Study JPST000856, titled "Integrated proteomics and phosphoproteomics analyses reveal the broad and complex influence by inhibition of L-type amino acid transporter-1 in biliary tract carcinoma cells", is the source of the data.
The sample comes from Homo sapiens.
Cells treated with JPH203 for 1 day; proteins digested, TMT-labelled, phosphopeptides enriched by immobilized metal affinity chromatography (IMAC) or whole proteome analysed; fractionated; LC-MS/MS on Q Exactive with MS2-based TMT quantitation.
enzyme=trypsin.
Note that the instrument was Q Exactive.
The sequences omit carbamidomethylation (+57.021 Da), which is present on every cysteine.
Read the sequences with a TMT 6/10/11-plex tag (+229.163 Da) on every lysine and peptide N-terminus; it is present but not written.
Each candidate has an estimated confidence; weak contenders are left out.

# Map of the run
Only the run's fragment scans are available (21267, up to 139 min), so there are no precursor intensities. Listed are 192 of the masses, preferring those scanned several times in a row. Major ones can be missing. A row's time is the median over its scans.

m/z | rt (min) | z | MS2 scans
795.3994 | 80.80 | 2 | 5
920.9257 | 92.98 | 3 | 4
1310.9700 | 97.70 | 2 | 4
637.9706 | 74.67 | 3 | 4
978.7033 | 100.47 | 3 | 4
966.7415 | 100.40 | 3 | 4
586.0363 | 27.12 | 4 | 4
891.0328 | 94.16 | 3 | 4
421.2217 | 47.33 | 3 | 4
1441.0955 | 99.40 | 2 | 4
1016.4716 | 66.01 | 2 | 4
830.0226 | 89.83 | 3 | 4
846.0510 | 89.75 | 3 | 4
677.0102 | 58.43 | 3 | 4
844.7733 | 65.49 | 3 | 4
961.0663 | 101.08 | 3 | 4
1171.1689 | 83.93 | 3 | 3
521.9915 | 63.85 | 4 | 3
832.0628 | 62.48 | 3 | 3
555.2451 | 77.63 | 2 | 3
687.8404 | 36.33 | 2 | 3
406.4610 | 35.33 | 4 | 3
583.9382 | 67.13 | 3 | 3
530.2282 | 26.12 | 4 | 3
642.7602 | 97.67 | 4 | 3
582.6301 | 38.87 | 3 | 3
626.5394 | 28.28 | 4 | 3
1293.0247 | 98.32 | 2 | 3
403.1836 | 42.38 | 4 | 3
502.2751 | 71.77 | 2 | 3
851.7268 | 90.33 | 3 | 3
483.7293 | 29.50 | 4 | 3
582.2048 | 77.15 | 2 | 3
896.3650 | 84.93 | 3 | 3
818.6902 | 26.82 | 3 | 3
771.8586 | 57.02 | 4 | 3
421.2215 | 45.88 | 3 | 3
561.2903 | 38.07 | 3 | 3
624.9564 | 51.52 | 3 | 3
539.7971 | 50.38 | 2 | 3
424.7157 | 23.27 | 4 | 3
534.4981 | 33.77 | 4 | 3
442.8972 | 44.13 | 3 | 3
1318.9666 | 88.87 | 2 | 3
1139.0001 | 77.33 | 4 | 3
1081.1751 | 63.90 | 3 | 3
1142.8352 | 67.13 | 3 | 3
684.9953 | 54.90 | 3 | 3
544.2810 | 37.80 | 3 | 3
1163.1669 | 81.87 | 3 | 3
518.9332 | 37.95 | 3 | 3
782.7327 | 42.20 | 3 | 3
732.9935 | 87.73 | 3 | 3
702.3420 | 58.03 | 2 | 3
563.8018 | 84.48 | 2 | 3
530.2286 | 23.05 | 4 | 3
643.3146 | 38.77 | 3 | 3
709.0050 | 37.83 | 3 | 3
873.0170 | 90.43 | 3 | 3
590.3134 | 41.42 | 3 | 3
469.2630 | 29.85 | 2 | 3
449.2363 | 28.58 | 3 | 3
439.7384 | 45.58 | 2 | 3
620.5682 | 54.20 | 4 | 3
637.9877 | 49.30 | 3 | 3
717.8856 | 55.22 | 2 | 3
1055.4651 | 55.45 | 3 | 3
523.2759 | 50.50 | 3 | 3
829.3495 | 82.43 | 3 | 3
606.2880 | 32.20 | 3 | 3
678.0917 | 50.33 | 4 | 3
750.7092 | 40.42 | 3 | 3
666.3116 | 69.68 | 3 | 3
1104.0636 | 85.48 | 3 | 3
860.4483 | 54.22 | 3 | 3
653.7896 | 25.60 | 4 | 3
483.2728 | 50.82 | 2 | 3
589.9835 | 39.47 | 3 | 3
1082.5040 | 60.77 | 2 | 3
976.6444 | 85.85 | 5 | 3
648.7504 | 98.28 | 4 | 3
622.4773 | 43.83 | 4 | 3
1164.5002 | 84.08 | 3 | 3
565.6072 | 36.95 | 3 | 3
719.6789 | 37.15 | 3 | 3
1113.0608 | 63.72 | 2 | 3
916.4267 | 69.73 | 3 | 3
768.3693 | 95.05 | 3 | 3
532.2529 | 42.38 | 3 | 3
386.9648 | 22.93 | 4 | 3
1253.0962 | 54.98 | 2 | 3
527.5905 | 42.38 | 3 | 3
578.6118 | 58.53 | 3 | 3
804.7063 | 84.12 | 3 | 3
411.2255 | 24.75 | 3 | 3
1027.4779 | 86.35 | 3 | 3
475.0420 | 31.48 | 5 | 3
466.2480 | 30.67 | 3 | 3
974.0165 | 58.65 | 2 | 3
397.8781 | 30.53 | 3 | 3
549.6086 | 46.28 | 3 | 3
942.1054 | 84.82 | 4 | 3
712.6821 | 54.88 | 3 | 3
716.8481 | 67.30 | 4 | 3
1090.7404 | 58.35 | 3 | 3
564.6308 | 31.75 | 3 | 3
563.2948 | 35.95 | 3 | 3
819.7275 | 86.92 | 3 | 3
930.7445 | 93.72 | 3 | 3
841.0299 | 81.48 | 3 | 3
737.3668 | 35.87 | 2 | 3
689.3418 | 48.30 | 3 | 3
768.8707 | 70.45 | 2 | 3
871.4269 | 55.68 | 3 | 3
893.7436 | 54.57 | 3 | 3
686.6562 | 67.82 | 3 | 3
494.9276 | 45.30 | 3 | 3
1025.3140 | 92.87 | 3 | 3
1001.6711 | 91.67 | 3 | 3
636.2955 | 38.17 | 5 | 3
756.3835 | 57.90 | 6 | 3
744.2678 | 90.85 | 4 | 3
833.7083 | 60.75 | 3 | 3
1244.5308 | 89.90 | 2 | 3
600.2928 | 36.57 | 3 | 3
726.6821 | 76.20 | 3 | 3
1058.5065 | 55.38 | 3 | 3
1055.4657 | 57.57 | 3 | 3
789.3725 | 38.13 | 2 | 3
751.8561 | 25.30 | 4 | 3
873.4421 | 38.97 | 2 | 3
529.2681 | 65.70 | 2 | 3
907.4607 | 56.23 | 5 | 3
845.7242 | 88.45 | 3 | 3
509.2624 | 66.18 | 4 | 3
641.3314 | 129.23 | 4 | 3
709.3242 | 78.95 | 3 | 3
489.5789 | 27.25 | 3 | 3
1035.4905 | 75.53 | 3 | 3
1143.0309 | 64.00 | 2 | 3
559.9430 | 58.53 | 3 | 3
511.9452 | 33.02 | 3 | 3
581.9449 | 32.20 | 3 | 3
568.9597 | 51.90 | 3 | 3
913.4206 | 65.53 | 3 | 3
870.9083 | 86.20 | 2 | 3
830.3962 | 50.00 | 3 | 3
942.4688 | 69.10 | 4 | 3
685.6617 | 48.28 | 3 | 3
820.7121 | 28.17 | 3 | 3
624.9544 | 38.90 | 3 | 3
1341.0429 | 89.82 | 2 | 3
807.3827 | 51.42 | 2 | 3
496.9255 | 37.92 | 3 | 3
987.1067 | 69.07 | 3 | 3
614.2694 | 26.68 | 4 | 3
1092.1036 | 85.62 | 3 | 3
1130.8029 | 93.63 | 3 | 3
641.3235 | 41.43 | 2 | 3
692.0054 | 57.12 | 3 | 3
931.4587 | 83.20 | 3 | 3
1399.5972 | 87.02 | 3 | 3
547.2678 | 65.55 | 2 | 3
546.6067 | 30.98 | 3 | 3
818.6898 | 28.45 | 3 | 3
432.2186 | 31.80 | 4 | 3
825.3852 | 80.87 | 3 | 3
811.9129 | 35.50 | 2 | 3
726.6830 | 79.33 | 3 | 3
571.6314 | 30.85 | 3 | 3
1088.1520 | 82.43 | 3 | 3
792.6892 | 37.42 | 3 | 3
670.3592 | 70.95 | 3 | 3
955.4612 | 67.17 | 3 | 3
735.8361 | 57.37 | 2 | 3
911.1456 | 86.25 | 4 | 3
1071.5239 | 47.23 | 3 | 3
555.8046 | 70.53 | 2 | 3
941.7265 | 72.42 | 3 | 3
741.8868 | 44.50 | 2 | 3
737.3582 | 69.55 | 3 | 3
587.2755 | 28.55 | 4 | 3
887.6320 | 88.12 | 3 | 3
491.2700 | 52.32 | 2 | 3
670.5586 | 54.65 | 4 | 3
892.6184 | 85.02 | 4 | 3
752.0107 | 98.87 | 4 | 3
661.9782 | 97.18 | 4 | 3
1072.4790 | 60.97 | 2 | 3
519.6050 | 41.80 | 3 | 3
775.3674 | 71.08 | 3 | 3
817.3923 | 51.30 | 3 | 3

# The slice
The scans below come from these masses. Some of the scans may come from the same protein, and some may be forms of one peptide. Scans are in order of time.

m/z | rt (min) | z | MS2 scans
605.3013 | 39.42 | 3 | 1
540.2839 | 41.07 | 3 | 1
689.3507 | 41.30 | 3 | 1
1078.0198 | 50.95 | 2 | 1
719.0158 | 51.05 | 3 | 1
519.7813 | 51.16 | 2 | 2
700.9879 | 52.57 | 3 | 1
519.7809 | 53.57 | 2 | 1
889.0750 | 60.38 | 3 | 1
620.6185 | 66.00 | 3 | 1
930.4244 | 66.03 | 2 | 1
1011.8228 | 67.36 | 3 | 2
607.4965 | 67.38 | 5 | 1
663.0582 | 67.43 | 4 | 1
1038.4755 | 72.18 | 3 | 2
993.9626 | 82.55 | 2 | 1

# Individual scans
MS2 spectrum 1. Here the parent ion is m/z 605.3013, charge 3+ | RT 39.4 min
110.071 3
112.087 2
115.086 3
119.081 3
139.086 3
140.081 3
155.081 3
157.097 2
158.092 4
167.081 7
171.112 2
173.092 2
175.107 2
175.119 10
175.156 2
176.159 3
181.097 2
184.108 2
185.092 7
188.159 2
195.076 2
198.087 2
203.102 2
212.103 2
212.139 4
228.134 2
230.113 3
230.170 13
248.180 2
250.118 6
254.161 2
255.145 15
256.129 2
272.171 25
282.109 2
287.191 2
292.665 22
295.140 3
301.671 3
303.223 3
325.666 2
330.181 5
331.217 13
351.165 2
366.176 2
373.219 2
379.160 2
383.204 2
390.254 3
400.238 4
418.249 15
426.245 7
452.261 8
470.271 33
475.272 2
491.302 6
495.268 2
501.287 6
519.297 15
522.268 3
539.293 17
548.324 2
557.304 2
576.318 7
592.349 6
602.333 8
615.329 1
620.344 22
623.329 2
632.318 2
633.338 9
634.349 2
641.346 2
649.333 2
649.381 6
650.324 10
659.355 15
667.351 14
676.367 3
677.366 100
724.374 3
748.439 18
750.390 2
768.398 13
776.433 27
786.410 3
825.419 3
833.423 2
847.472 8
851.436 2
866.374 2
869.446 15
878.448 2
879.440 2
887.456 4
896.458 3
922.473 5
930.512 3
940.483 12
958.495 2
Candidate: TSTTGVATTQS[+79.9663]PTPR (95%)
Ions assigned: 112.087 is immonium R-NH3; 155.081 is AT-H2O internal; 157.097 is GV internal; 158.092 is y1-NH3; 171.112 is VA internal; 173.092 is AT internal; 175.107 is TT-CO internal; 175.119 is y1; 185.092 is TT-H2O internal; 203.102 is TT internal; 212.103 is TQ-H2O internal; 228.134 is GVA internal; 230.113 is TQ internal; 230.170 is tag ion; 254.161 is y2-H2O; 255.145 is y2-NH3; 272.171 is y2; 303.223 is a1; 331.217 is b1; 373.219 is y3; 390.254 is a2; 400.238 is b2-H2O; 418.249 is b2; 452.261 is y4-H2O; 470.271 is y4; 491.302 is a3; 501.287 is b3-H2O; 519.297 is b3; 539.293 is y5-H3PO4; 592.349 is a4; 602.333 is b4-H2O; 620.344 is b4; 659.355 is b5-H2O; 667.351 is y6-H3PO4; 677.366 is b5; 748.439 is a6; 768.398 is y7-H3PO4; 776.433 is b6; 847.472 is b7; 866.374 is y7; 869.446 is y8-H3PO4; 930.512 is b8-H2O; 940.483 is y9-H3PO4

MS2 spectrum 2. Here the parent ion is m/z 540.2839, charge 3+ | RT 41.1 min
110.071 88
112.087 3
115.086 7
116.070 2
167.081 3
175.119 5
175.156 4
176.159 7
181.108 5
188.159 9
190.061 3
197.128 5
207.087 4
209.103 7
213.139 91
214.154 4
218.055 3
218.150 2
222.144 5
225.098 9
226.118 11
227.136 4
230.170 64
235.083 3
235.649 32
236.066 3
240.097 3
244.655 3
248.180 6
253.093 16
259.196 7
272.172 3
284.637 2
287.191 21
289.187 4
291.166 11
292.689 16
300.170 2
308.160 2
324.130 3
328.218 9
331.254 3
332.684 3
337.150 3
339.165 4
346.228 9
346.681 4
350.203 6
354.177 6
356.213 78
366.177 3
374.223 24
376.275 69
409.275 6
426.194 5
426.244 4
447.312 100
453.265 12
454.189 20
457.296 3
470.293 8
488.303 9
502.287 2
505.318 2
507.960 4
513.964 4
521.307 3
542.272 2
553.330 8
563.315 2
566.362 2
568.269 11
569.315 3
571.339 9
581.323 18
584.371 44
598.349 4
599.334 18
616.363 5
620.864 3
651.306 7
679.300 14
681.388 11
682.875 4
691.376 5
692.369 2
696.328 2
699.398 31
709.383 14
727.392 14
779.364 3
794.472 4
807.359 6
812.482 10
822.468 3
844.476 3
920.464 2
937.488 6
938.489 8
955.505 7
Candidate: GS[+79.9663]PQQIDHAK (99%)
Ions assigned: 110.071 is immonium H; 181.108 is HA-CO internal; 209.103 is HA internal; 225.098 is DH-CO internal; 226.118 is PQ internal; 230.170 is tag ion; 253.093 is DH internal; 259.196 is a1; 287.191 is b1; 292.689 is y3^2; 324.130 is DHA internal; 350.203 is y4^2; 354.177 is PQQ internal; 356.213 is b2-H3PO4; 366.177 is IDH internal; 376.275 is y1; 426.194 is a2; 447.312 is y2; 453.265 is b3-H3PO4; 454.189 is b2; 566.362 is y3-H2O; 581.323 is b4-H3PO4; 584.371 is y3; 651.306 is a4; 679.300 is b4; 681.388 is y4-H2O; 699.398 is y4; 709.383 is b5-H3PO4; 779.364 is a5; 794.472 is y5-H2O; 807.359 is b5; 812.482 is y5; 822.468 is b6-H3PO4; 937.488 is b7-H3PO4

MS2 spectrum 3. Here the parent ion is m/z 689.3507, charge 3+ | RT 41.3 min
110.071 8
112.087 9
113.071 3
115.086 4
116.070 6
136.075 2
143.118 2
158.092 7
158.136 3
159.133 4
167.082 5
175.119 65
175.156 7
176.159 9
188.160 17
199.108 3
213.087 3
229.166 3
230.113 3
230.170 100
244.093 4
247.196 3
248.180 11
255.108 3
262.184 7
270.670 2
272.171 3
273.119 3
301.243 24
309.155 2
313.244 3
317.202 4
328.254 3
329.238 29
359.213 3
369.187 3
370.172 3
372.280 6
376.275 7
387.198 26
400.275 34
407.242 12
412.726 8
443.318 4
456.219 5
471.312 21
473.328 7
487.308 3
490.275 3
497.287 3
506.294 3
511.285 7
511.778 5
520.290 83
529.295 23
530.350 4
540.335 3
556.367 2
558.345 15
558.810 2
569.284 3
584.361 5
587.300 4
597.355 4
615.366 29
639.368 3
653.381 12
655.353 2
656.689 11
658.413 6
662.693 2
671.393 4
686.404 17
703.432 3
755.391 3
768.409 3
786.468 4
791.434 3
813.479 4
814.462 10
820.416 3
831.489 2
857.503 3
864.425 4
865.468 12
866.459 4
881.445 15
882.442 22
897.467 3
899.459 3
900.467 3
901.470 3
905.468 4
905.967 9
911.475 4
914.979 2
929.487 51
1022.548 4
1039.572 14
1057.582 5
Candidate: VAASGAQDPEKS[+79.9663]PDR (99%)
Ions assigned: 112.087 is immonium R-NH3; 158.092 is y1-NH3; 175.119 is y1; 213.087 is DP internal; 230.113 is AAS internal; 230.170 is tag ion; 244.093 is QD internal; 273.119 is y2-NH3; 301.243 is a1; 329.238 is b1; 369.187 is y3-H2O; 370.172 is y3-NH3; 372.280 is a2; 387.198 is y3; 400.275 is b2; 407.242 is y5-H3PO4^2; 443.318 is a3; 456.219 is y4-H3PO4; 471.312 is b3; 487.308 is EK internal; 520.290 is y7-H3PO4^2; 530.350 is a4; 540.335 is b4-H2O; 558.345 is b4; 569.284 is y7^2; 584.361 is PEK internal; 597.355 is b5-H2O; 615.366 is b5; 656.689 is parent-H3PO4^3; 686.404 is b6; 786.468 is a7; 791.434 is b12-H3PO4^2; 813.479 is y5-H3PO4; 814.462 is b7; 820.416 is y14-H3PO4^2; 897.467 is b14-H3PO4^2; 911.475 is b8-H2O; 929.487 is b8; 1039.572 is y7-H3PO4

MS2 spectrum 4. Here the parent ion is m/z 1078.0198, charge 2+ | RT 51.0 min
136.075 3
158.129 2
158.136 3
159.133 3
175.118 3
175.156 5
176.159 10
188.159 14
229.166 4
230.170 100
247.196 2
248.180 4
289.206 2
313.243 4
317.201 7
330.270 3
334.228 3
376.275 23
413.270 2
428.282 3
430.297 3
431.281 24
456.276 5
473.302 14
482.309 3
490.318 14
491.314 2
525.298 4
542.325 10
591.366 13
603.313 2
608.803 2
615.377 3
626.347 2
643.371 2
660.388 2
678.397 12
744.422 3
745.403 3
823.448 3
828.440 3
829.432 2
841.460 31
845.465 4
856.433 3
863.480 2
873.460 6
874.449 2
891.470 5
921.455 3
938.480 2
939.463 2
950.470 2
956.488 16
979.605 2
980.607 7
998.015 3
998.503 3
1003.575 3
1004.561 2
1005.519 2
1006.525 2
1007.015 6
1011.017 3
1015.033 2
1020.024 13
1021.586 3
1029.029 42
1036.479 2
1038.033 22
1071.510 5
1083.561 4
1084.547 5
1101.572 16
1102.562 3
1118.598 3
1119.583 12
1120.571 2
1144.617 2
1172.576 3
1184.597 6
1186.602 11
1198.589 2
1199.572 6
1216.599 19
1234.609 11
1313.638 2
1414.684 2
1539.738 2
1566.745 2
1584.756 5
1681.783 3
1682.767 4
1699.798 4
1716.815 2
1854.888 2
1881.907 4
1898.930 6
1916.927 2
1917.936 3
Candidate: SRS[+79.9663]TTELDDYSTNK (80%); else SRST[+79.9663]TELDDYSTNK (15%)
Positional isomers that this scan does not fully resolve.
Ions assigned (best match): 136.075 is immonium Y; 230.170 is tag ion; 289.206 is a1; 317.201 is b1; 376.275 is y1; 456.276 is b2-NH3; 473.302 is b2; 490.318 is y2; 542.325 is b3-H3PO4; 591.366 is y3; 608.803 is b9-H3PO4^2; 643.371 is b4-H3PO4; 660.388 is y4-H2O; 678.397 is y4; 744.422 is b5-H3PO4; 823.448 is y5-H2O; 841.460 is y5; 873.460 is b6-H3PO4; 938.480 is y6-H2O; 939.463 is y6-NH3; 956.488 is y6; 1029.029 is parent-H3PO4^2; 1071.510 is y7; 1101.572 is b8-H3PO4; 1184.597 is y8; 1216.599 is b9-H3PO4; 1313.638 is y9; 1414.684 is y10; 1584.756 is y12-H3PO4; 1681.783 is b13-H3PO4

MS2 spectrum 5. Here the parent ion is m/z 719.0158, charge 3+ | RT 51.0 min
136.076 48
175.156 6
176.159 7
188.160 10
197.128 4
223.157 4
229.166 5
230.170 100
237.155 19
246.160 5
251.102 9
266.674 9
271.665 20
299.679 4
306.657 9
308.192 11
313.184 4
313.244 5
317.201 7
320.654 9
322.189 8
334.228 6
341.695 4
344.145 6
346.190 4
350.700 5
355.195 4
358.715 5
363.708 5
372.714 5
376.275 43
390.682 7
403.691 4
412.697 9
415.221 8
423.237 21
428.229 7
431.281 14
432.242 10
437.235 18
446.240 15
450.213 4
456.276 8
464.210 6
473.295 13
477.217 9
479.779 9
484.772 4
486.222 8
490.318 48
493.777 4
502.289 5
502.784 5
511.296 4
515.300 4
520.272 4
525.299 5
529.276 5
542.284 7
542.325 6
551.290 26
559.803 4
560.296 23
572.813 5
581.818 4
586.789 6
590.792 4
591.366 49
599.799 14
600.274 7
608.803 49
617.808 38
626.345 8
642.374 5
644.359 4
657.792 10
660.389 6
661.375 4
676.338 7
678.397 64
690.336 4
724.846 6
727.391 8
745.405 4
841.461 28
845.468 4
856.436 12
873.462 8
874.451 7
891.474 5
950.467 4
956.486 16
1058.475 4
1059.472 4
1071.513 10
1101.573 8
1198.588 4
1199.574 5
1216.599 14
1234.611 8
Candidate: SRS[+79.9663]TTELDDYSTNK (98%)
Ions assigned: 136.076 is immonium Y; 230.170 is tag ion; 237.155 is b2^2; 251.102 is YS internal; 271.665 is b3-H3PO4^2; 317.201 is b1; 320.654 is b3^2; 322.189 is b4-H3PO4^2; 344.145 is LDD internal; 372.714 is b5-H3PO4^2; 376.275 is y1; 412.697 is b5-H2O^2; 437.235 is b6-H3PO4^2; 456.276 is b2-NH3; 477.217 is b6-H2O^2; 486.222 is b6^2; 490.318 is y2; 493.777 is b7-H3PO4^2; 542.325 is b3-H3PO4; 551.290 is b8-H3PO4^2; 591.366 is y3; 600.274 is b8^2; 608.803 is b9-H3PO4^2; 657.792 is b9^2; 660.389 is y4-H2O; 661.375 is y4-NH3; 678.397 is y4; 690.336 is b10-H3PO4^2; 841.461 is y5; 873.462 is b6-H3PO4; 956.486 is y6; 1071.513 is y7; 1101.573 is b8-H3PO4; 1216.599 is b9-H3PO4

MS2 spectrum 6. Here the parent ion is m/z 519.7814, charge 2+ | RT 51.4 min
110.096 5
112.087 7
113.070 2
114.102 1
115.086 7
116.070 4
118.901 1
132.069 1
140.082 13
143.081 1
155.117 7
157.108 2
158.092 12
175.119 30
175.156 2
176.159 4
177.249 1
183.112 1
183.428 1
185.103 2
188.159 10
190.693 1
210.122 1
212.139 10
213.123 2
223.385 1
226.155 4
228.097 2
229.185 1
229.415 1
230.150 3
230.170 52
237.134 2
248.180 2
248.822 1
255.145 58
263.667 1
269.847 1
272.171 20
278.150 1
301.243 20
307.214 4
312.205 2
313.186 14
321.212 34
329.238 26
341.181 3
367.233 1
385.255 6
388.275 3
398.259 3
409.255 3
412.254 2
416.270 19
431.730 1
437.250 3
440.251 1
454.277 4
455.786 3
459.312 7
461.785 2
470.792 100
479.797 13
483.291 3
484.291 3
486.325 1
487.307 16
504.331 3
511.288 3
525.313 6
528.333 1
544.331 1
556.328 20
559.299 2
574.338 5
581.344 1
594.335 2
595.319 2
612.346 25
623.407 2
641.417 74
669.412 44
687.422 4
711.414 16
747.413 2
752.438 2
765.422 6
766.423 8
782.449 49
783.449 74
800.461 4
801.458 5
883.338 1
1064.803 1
Candidate: VSAS[+79.9663]LPR (99%)
Ions assigned: 112.087 is immonium R-NH3; 157.108 is y1-H2O; 158.092 is y1-NH3; 175.119 is y1; 230.170 is tag ion; 255.145 is y2-NH3; 272.171 is y2; 301.243 is a1; 329.238 is b1; 385.255 is y3; 388.275 is a2; 398.259 is b2-H2O; 416.270 is b2; 454.277 is y4-H3PO4; 459.312 is a3; 470.792 is parent-H3PO4^2; 487.307 is b3; 525.313 is y5-H3PO4; 556.328 is b4-H3PO4; 612.346 is y6-H3PO4; 669.412 is b5-H3PO4

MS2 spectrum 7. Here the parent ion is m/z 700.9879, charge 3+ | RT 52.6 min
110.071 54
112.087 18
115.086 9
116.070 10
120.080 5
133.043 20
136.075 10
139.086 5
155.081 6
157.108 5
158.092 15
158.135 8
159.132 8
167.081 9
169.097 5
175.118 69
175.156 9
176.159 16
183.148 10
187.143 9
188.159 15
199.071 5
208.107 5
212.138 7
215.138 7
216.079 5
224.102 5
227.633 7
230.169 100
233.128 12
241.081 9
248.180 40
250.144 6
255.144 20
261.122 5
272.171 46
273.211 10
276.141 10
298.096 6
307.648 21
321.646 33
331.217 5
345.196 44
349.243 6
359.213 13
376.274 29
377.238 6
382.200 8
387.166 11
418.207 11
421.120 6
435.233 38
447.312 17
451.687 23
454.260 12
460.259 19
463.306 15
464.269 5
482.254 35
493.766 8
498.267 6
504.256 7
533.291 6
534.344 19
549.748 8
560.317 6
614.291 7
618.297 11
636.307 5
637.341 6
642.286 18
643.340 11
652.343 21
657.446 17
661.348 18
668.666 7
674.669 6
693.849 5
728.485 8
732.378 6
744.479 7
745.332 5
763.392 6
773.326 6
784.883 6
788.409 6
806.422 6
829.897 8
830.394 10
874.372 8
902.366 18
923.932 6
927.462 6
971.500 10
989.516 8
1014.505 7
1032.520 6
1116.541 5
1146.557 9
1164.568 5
Candidate: DHCMEITIRNS[+79.9663]PYR (80%); else DHCMEIT[+79.9663]IRNSPYR (20%)
Positional isomers that this scan does not fully resolve.
Ions assigned (best match): 110.071 is immonium H; 112.087 is immonium R-NH3; 133.043 is immonium C(cam); 136.075 is immonium Y; 157.108 is y1-H2O; 158.092 is y1-NH3; 175.118 is y1; 230.169 is tag ion; 321.646 is b3^2; 345.196 is b1; 387.166 is b4^2; 418.207 is y3-NH3; 421.120 is CME internal; 435.233 is y3; 451.687 is b5^2; 454.260 is a2; 482.254 is b2; 504.256 is y4-H3PO4; 549.748 is b7-H2O^2; 614.291 is a3; 618.297 is y5-H3PO4; 642.286 is b3; 745.332 is a4; 773.326 is b4; 784.883 is b11-H3PO4^2; 829.897 is y13-H3PO4^2; 830.394 is y13-H3PO4^2 M+1; 874.372 is a5; 902.366 is b5

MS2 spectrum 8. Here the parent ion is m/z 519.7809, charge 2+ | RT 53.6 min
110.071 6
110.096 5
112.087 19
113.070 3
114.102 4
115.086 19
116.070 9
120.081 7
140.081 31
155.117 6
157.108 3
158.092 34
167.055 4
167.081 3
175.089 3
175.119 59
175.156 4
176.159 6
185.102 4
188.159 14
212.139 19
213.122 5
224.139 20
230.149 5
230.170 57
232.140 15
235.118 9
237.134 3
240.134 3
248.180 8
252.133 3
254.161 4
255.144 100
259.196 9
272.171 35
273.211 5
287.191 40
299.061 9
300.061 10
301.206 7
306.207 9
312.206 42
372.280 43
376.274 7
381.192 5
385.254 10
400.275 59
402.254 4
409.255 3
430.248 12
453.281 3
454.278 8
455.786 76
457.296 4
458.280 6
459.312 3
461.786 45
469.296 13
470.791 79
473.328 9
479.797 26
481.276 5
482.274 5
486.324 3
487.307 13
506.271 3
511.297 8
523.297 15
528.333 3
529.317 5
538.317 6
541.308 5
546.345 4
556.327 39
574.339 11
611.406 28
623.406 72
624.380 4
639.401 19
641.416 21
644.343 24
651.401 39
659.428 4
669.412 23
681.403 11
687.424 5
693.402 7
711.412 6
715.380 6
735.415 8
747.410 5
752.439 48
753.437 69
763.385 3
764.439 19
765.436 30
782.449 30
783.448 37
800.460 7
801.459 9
Candidate: GISS[+79.9663]LPR (95%)
Ions assigned: 112.087 is immonium R-NH3; 157.108 is y1-H2O; 158.092 is y1-NH3; 175.119 is y1; 230.170 is tag ion; 254.161 is y2-H2O; 255.144 is y2-NH3; 259.196 is a1; 272.171 is y2; 287.191 is b1; 372.280 is a2; 385.254 is y3; 400.275 is b2; 454.278 is y4-H3PO4; 459.312 is a3; 469.296 is b3-H2O; 470.791 is parent-H3PO4^2; 487.307 is b3; 541.308 is y5-H3PO4; 556.327 is b4-H3PO4; 669.412 is b5-H3PO4

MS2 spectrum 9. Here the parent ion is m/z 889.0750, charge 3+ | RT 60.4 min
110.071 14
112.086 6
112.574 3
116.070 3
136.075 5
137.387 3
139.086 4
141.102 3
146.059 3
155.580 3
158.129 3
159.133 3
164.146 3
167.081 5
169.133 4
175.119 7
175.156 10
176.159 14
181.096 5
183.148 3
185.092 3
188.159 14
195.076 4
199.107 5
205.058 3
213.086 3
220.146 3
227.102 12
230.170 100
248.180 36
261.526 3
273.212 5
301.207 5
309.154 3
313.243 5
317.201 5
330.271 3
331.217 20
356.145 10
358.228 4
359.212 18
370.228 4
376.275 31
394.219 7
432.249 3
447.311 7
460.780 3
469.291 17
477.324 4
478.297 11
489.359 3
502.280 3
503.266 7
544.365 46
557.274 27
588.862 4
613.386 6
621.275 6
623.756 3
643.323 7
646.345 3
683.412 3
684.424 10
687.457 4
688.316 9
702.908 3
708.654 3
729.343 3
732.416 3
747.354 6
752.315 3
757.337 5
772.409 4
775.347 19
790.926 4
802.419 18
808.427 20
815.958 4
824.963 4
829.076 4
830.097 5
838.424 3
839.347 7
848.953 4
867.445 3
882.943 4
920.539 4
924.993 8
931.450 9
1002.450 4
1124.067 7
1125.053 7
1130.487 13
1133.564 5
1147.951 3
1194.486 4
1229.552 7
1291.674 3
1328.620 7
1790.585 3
Candidate: EM[+15.9949]DMSPEEVVAS[+79.9663]PRAS[+79.9663]PAK (90%)
Ions assigned: 112.086 is immonium R-NH3; 230.170 is tag ion; 331.217 is a1; 356.145 is PEE internal; 359.212 is b1; 376.275 is y1; 447.311 is y2; 469.291 is y7-H3PO4^2; 544.365 is y3; 557.274 is b3-CH4SO; 613.386 is y4-H3PO4; 621.275 is b3; 684.424 is y5-H3PO4; 688.316 is b4-CH4SO; 752.315 is b4; 775.347 is b5-CH4SO; 839.347 is b5; 1130.487 is b8-CH4SO; 1194.486 is b8; 1229.552 is b9-CH4SO; 1328.620 is b10-CH4SO

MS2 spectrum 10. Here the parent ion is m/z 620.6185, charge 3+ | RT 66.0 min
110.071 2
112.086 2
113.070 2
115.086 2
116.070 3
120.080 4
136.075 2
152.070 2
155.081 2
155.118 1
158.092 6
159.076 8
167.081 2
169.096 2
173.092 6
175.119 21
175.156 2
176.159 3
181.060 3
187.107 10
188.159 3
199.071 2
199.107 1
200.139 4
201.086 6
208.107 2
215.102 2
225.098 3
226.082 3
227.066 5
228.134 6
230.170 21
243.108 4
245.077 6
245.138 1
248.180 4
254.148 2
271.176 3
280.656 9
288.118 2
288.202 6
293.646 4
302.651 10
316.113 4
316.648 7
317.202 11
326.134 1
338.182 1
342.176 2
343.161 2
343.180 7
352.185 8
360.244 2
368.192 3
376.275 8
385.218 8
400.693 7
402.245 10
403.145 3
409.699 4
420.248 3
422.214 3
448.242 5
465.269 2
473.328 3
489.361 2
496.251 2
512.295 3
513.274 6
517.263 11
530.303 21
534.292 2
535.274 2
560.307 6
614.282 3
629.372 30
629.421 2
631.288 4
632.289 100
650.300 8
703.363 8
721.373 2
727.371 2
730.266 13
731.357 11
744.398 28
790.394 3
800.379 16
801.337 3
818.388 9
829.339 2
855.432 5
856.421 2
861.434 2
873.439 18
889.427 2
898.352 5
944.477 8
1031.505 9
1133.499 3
Candidate: SMS[+79.9663]DVSAEDVQNLR (99%)
Ions assigned: 112.086 is immonium R-NH3; 158.092 is y1-NH3; 159.076 is SA internal; 169.096 is VS-H2O internal; 173.092 is AE-CO internal; 175.119 is y1; 187.107 is VS internal; 200.139 is VQ-CO internal; 201.086 is AE internal; 215.102 is DV internal; 227.066 is ED-H2O internal; 228.134 is VQ internal; 230.170 is tag ion; 243.108 is QN internal; 245.077 is ED internal; 271.176 is y2-NH3; 288.118 is SAE internal; 288.202 is y2; 316.113 is AED internal; 317.202 is b1; 342.176 is VQN internal; 343.161 is DVQ internal; 385.218 is y3-NH3; 402.245 is y3; 403.145 is SAED internal; 420.248 is a2; 448.242 is b2; 512.295 is y4-H2O; 513.274 is y4-NH3; 517.263 is b3-H3PO4; 530.303 is y4; 629.372 is y5; 632.289 is b4-H3PO4; 727.371 is y6-NH3; 730.266 is b4; 731.357 is b5-H3PO4; 744.398 is y6; 801.337 is a5; 818.388 is b6-H3PO4; 829.339 is b5; 855.432 is y7-H2O; 856.421 is y7-NH3; 873.439 is y7; 889.427 is b7-H3PO4; 898.352 is b6-H2O; 944.477 is y8; 1031.505 is y9; 1133.499 is b9-H3PO4

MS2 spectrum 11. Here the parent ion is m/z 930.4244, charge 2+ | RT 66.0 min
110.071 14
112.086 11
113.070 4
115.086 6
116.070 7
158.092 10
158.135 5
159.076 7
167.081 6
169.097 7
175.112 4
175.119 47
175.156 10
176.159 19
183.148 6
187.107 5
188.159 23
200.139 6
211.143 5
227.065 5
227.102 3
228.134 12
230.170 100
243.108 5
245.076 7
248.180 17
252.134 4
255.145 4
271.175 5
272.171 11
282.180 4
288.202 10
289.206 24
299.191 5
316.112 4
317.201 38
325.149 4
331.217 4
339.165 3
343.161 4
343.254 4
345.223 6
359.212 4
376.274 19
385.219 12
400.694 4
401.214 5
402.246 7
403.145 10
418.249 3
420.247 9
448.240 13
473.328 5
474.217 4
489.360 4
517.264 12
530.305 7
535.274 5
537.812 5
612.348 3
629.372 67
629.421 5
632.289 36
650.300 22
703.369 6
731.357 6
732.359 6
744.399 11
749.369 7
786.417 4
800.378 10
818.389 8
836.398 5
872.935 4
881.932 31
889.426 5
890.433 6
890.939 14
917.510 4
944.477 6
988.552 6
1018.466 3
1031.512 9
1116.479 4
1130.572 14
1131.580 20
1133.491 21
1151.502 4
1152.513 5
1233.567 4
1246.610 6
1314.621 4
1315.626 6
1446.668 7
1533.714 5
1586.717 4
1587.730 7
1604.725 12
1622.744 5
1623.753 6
The same neutral mass as scan 10, at another charge and at about the same time. A modification may sit on another residue here, which would move the fragments between the two sites. Shared peaks include scan 10's b2, y1, y2, y3, y4, y5, y6 and y8.
Candidate: SMSDVS[+79.9663]AEDVQNLR (70%); else SMS[+79.9663]DVSAEDVQNLR (30%)
Positional isomers that this scan does not fully resolve.
Ions assigned (best match): 112.086 is immonium R-NH3; 158.092 is y1-NH3; 175.119 is y1; 230.170 is tag ion; 271.175 is y2-NH3; 288.202 is y2; 289.206 is a1; 316.112 is AED internal; 317.201 is b1; 343.161 is DVQ internal; 385.219 is y3-NH3; 402.246 is y3; 420.247 is a2; 448.240 is b2; 517.264 is b3-H2O; 530.305 is y4; 535.274 is b3; 612.348 is y5-NH3; 629.372 is y5; 632.289 is b4-H2O; 650.300 is b4; 731.357 is b5-H2O; 744.399 is y6; 749.369 is b5; 818.389 is b6-H3PO4; 889.426 is b7-H3PO4; 944.477 is y8; 1018.466 is b8-H3PO4; 1133.491 is b9-H3PO4; 1314.621 is y12-H3PO4; 1315.626 is y12-H3PO4 M+1

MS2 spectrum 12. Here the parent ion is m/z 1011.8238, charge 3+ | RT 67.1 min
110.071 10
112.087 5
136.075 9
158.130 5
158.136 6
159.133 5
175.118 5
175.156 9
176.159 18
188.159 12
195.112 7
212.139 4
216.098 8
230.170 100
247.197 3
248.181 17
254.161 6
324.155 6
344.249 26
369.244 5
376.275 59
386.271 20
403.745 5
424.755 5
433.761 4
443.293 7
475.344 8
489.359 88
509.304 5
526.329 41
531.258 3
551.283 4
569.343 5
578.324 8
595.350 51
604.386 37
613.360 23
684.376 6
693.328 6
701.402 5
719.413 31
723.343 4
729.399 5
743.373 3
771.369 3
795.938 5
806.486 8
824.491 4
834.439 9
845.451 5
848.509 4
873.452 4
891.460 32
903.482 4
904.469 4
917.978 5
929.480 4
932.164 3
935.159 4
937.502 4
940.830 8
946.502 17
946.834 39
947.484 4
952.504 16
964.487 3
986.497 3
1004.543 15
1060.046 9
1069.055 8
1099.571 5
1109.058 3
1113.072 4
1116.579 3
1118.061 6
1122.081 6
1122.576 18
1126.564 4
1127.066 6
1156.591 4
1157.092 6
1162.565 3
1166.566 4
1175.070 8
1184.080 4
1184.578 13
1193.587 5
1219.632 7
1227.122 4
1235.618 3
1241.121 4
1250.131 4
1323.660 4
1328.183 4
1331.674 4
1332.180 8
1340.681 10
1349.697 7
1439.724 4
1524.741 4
Candidate: RGTS[+79.9663]PRPPEGGLGYS[+79.9663]QLGDDDLK (35%); else RGTS[+79.9663]PRPPEGGLGY[+79.9663]SQLGDDDLK (35%); else RGT[+79.9663]SPRPPEGGLGYS[+79.9663]QLGDDDLK (15%); else RGT[+79.9663]SPRPPEGGLGY[+79.9663]SQLGDDDLK (5%)
Positional isomers that this scan does not fully resolve.
Ions assigned (best match): 112.087 is immonium R-NH3; 136.075 is immonium Y; 230.170 is tag ion; 324.155 is PPE internal; 376.275 is y1; 386.271 is b1; 433.761 is b6-H3PO4^2; 443.293 is b2; 489.359 is y2; 526.329 is b3-H2O; 551.283 is PPEGGL internal; 604.386 is y3; 613.360 is b4-H3PO4; 693.328 is b4-H2O; 701.402 is y4-H2O; 719.413 is y4; 834.439 is y5; 873.452 is y6-H2O; 891.460 is y6; 964.487 is b6; 986.497 is y17-H3PO4^2; 1004.543 is y7; 1113.072 is y19-H3PO4^2

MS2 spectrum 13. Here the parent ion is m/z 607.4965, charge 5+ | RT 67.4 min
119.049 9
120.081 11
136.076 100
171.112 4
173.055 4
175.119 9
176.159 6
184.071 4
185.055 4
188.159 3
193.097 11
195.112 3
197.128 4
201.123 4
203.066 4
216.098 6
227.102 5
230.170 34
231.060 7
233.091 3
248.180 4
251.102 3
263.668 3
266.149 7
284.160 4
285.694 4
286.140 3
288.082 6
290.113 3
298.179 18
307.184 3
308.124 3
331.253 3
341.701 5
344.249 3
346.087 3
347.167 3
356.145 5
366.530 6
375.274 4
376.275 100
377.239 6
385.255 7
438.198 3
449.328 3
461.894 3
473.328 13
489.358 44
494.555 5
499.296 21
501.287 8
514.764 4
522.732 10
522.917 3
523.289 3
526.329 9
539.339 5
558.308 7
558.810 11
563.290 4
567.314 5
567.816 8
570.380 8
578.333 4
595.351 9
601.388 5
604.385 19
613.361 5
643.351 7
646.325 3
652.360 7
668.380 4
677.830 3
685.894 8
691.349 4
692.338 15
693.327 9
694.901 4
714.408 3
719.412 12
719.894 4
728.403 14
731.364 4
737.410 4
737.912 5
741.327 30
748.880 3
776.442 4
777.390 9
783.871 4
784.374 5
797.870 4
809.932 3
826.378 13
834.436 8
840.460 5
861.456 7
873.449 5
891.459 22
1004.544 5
Candidate: RGT[+79.9663]S[+79.9663]PRPPEGGLGYSQLGDDDLK (99%)
Ions assigned: 136.076 is immonium Y; 171.112 is GL internal; 173.055 is GD internal; 195.112 is PP internal; 203.066 is DD-CO internal; 216.098 is SQ internal; 227.102 is PE internal; 230.170 is tag ion; 231.060 is DD internal; 233.091 is YS-H2O internal; 251.102 is YS internal; 263.668 is b3-H3PO4^2; 286.140 is LGD internal; 288.082 is GDD internal; 290.113 is GYS-H2O internal; 308.124 is GYS internal; 346.087 is DDD internal; 347.167 is b4-H3PO4^2; 376.275 is y1; 438.198 is PPEGG internal; 489.358 is y2; 494.555 is b11^3; 522.732 is b6^2; 526.329 is b3-H3PO4; 604.385 is y3; 692.338 is b11-H3PO4^2; 693.327 is b4-H3PO4; 719.412 is y4; 741.327 is b11^2; 748.880 is b12-H3PO4^2; 777.390 is b13-H3PO4^2; 797.870 is b12^2; 826.378 is b13^2; 834.436 is y5; 873.449 is y6-H2O; 891.459 is y6; 1004.544 is y7

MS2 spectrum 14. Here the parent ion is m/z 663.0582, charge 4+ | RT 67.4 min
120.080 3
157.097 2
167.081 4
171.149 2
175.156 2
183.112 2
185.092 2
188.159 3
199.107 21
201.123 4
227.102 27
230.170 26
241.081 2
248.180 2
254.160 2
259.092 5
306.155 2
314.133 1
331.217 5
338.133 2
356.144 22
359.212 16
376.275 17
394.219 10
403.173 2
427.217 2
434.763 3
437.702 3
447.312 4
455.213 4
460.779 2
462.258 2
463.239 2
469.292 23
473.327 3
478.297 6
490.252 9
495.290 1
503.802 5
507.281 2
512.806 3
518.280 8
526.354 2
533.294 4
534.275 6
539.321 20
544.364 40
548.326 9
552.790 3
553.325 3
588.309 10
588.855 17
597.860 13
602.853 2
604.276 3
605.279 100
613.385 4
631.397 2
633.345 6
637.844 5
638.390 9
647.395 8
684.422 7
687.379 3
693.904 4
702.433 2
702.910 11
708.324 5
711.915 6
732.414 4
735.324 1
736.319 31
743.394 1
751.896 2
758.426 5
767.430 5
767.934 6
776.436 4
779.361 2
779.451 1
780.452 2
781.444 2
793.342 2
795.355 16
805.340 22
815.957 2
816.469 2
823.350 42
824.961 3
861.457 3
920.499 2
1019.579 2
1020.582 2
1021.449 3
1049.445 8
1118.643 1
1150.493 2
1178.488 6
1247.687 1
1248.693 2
Relative to scan 9, this peptide measures about 16.00 Da lighter. Shared peaks include that scan's b1, y1, y2 and y3. Shifted by that mass: that scan's b3 to 605.279, b4 to 736.319, b5 to 823.350, b8 to 1178.488.
Candidate: EMDMSPEEVVAS[+79.9663]PRAS[+79.9663]PAK (95%)
Ions assigned: 157.097 is SP-CO internal; 167.081 is SP-H2O internal; 185.092 is SP internal; 199.107 is PE-CO internal; 227.102 is PE internal; 230.170 is tag ion; 241.081 is EE-H2O internal; 254.160 is PR internal; 259.092 is EE internal; 314.133 is SPE internal; 331.217 is a1; 338.133 is PEE-H2O internal; 356.144 is PEE internal; 359.212 is b1; 376.275 is y1; 447.312 is y2; 455.213 is PEEV internal; 462.258 is a2; 469.292 is y7-H3PO4^2; 490.252 is b2; 518.280 is y7^2; 526.354 is y3-H2O; 544.364 is y3; 552.790 is y8-H3PO4^2; 588.309 is y9-H3PO4^2; 605.279 is b3; 613.385 is y4-H3PO4; 637.844 is y10-H3PO4^2; 684.422 is y5-H3PO4; 687.379 is y11-H3PO4^2; 708.324 is a4; 736.319 is b4; 751.896 is y12-H3PO4^2; 795.355 is a5; 805.340 is b5-H2O; 823.350 is b5; 1021.449 is a7; 1049.445 is b7; 1150.493 is a8; 1178.488 is b8

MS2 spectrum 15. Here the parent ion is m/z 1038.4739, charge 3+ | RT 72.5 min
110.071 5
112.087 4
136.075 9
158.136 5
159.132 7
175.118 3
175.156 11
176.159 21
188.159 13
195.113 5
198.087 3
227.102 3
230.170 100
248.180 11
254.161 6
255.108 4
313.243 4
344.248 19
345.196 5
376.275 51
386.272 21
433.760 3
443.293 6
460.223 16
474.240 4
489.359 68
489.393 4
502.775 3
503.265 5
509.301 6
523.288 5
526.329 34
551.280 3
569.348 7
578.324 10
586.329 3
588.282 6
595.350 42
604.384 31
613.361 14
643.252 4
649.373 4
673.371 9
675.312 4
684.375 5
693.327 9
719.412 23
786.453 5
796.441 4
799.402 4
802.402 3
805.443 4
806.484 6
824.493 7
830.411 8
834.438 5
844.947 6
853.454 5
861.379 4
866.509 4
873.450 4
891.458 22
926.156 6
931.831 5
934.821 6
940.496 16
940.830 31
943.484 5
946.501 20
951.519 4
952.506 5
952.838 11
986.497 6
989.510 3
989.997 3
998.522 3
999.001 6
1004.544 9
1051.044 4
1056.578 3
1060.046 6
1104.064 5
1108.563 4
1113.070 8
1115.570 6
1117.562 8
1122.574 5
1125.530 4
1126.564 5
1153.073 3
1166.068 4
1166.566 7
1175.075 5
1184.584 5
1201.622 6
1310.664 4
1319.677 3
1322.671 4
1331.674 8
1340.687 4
Against scan 13, this peptide measures about 79.95 Da heavier. Shared peaks include that scan's y1, y2, y3, y4, y5, y6 and y7.
Candidate: RGTS[+79.9663]PRPPEGGLGY[+79.9663]S[+79.9663]QLGDDDLK (75%); else RGT[+79.9663]SPRPPEGGLGY[+79.9663]S[+79.9663]QLGDDDLK (15%); else RGT[+79.9663]S[+79.9663]PRPPEGGLGYS[+79.9663]QLGDDDLK (5%)
Positional isomers that this scan does not fully resolve.
Ions assigned (best match): 112.087 is immonium R-NH3; 136.075 is immonium Y; 230.170 is tag ion; 376.275 is y1; 386.272 is b1; 433.760 is b6-H3PO4^2; 443.293 is b2; 474.240 is b6-NH3^2; 489.359 is y2; 502.775 is y7^2; 526.329 is b3-H2O; 551.280 is PPEGGL internal; 604.384 is y3; 613.361 is b4-H3PO4; 693.327 is b4-H2O; 719.412 is y4; 834.438 is y5; 866.509 is b6-H3PO4; 873.450 is y6-H2O; 891.458 is y6; 1004.544 is y7; 1115.570 is y8-NH3; 1201.622 is y9-H3PO4

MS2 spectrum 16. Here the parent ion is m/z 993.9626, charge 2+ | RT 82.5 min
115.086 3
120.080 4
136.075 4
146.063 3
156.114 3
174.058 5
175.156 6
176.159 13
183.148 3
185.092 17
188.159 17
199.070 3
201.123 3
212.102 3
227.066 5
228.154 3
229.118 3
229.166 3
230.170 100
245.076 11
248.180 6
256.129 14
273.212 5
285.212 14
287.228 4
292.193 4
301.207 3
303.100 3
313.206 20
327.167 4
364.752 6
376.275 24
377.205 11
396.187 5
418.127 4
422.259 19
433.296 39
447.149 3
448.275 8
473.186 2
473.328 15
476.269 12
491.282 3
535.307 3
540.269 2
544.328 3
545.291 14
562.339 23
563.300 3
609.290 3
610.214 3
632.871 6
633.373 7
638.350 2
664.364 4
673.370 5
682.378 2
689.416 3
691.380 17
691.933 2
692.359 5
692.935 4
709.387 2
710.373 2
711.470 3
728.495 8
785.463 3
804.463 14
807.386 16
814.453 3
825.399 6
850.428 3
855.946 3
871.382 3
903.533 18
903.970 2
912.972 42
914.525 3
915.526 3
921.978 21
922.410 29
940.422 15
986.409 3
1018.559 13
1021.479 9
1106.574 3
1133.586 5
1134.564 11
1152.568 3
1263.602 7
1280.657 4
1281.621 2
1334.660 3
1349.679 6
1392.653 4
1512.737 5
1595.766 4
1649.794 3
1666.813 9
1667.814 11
Candidate: M[+15.9949]YS[+79.9663]FDDVLEEGK (99%)
Ions assigned: 120.080 is immonium F; 136.075 is immonium Y; 230.170 is tag ion; 376.275 is y1; 377.205 is b1; 433.296 is y2; 476.269 is b2-CH4SO; 540.269 is b2; 544.328 is y3-H2O; 562.339 is y3; 609.290 is b3-H3PO4; 673.370 is y4-H2O; 691.380 is y4; 804.463 is y5; 871.382 is b5-H3PO4; 903.533 is y6; 986.409 is b6-H3PO4; 1018.559 is y7; 1133.586 is y8; 1280.657 is y9; 1349.679 is y10-H3PO4; 1512.737 is y11-H3PO4

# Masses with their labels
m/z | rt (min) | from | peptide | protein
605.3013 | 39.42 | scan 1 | TSTTGVATTQS[+79.9663]PTPR | LMO7
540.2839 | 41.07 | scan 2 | GS[+79.9663]PQQIDHAK | KHSRP
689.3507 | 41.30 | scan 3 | VAASGAQDPEKS[+79.9663]PDR | CSPP1
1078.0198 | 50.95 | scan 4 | SRS[+79.9663]TTELDDYSTNK (site uncertain) | LMO7
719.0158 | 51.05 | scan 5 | SRS[+79.9663]TTELDDYSTNK | LMO7
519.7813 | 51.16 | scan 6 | VSAS[+79.9663]LPR | LMO7
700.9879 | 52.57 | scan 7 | DHCMEITIRNS[+79.9663]PYR (site uncertain) | CDK11A
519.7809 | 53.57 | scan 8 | GISS[+79.9663]LPR | LMO7
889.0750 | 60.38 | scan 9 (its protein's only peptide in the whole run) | EM[+15.9949]DMSPEEVVAS[+79.9663]PRAS[+79.9663]PAK | TRIM32 (rests on one peptide)
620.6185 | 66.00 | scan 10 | SMS[+79.9663]DVSAEDVQNLR | LMO7
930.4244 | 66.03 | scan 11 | SMSDVS[+79.9663]AEDVQNLR (site uncertain) | LMO7
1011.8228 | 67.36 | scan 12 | RGTS[+79.9663]PRPPEGGLGYS[+79.9663]QLGDDDLK (site uncertain) | CDK11A (or a close relative)
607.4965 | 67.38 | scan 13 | RGT[+79.9663]S[+79.9663]PRPPEGGLGYSQLGDDDLK | CDK11A (or a close relative)
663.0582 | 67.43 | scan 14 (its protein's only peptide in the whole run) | EMDMSPEEVVAS[+79.9663]PRAS[+79.9663]PAK | TRIM32 (rests on one peptide)
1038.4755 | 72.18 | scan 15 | RGTS[+79.9663]PRPPEGGLGY[+79.9663]S[+79.9663]QLGDDDLK (site uncertain) | CDK11A (or a close relative)
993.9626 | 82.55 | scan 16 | M[+15.9949]YS[+79.9663]FDDVLEEGK | LMO7

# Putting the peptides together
- Scans 1, 4, 5, 6, 8, 10, 11 and 16: 6 peptides of LIM domain only protein 7 (LMO7, Q8WWI1). These scans cover residues 704-717, 803-814, 892-898, 923-929, 1421-1434 and 1576-1590 of its 1683 residues.
- Scans 7, 12, 13 and 15: 2 peptides of Cyclin-dependent kinase 11A (CDK11A, Q9UQ88). These scans cover residues 55-68 and 737-759 of its 783 residues. 1 of the peptides could also come from a close relative.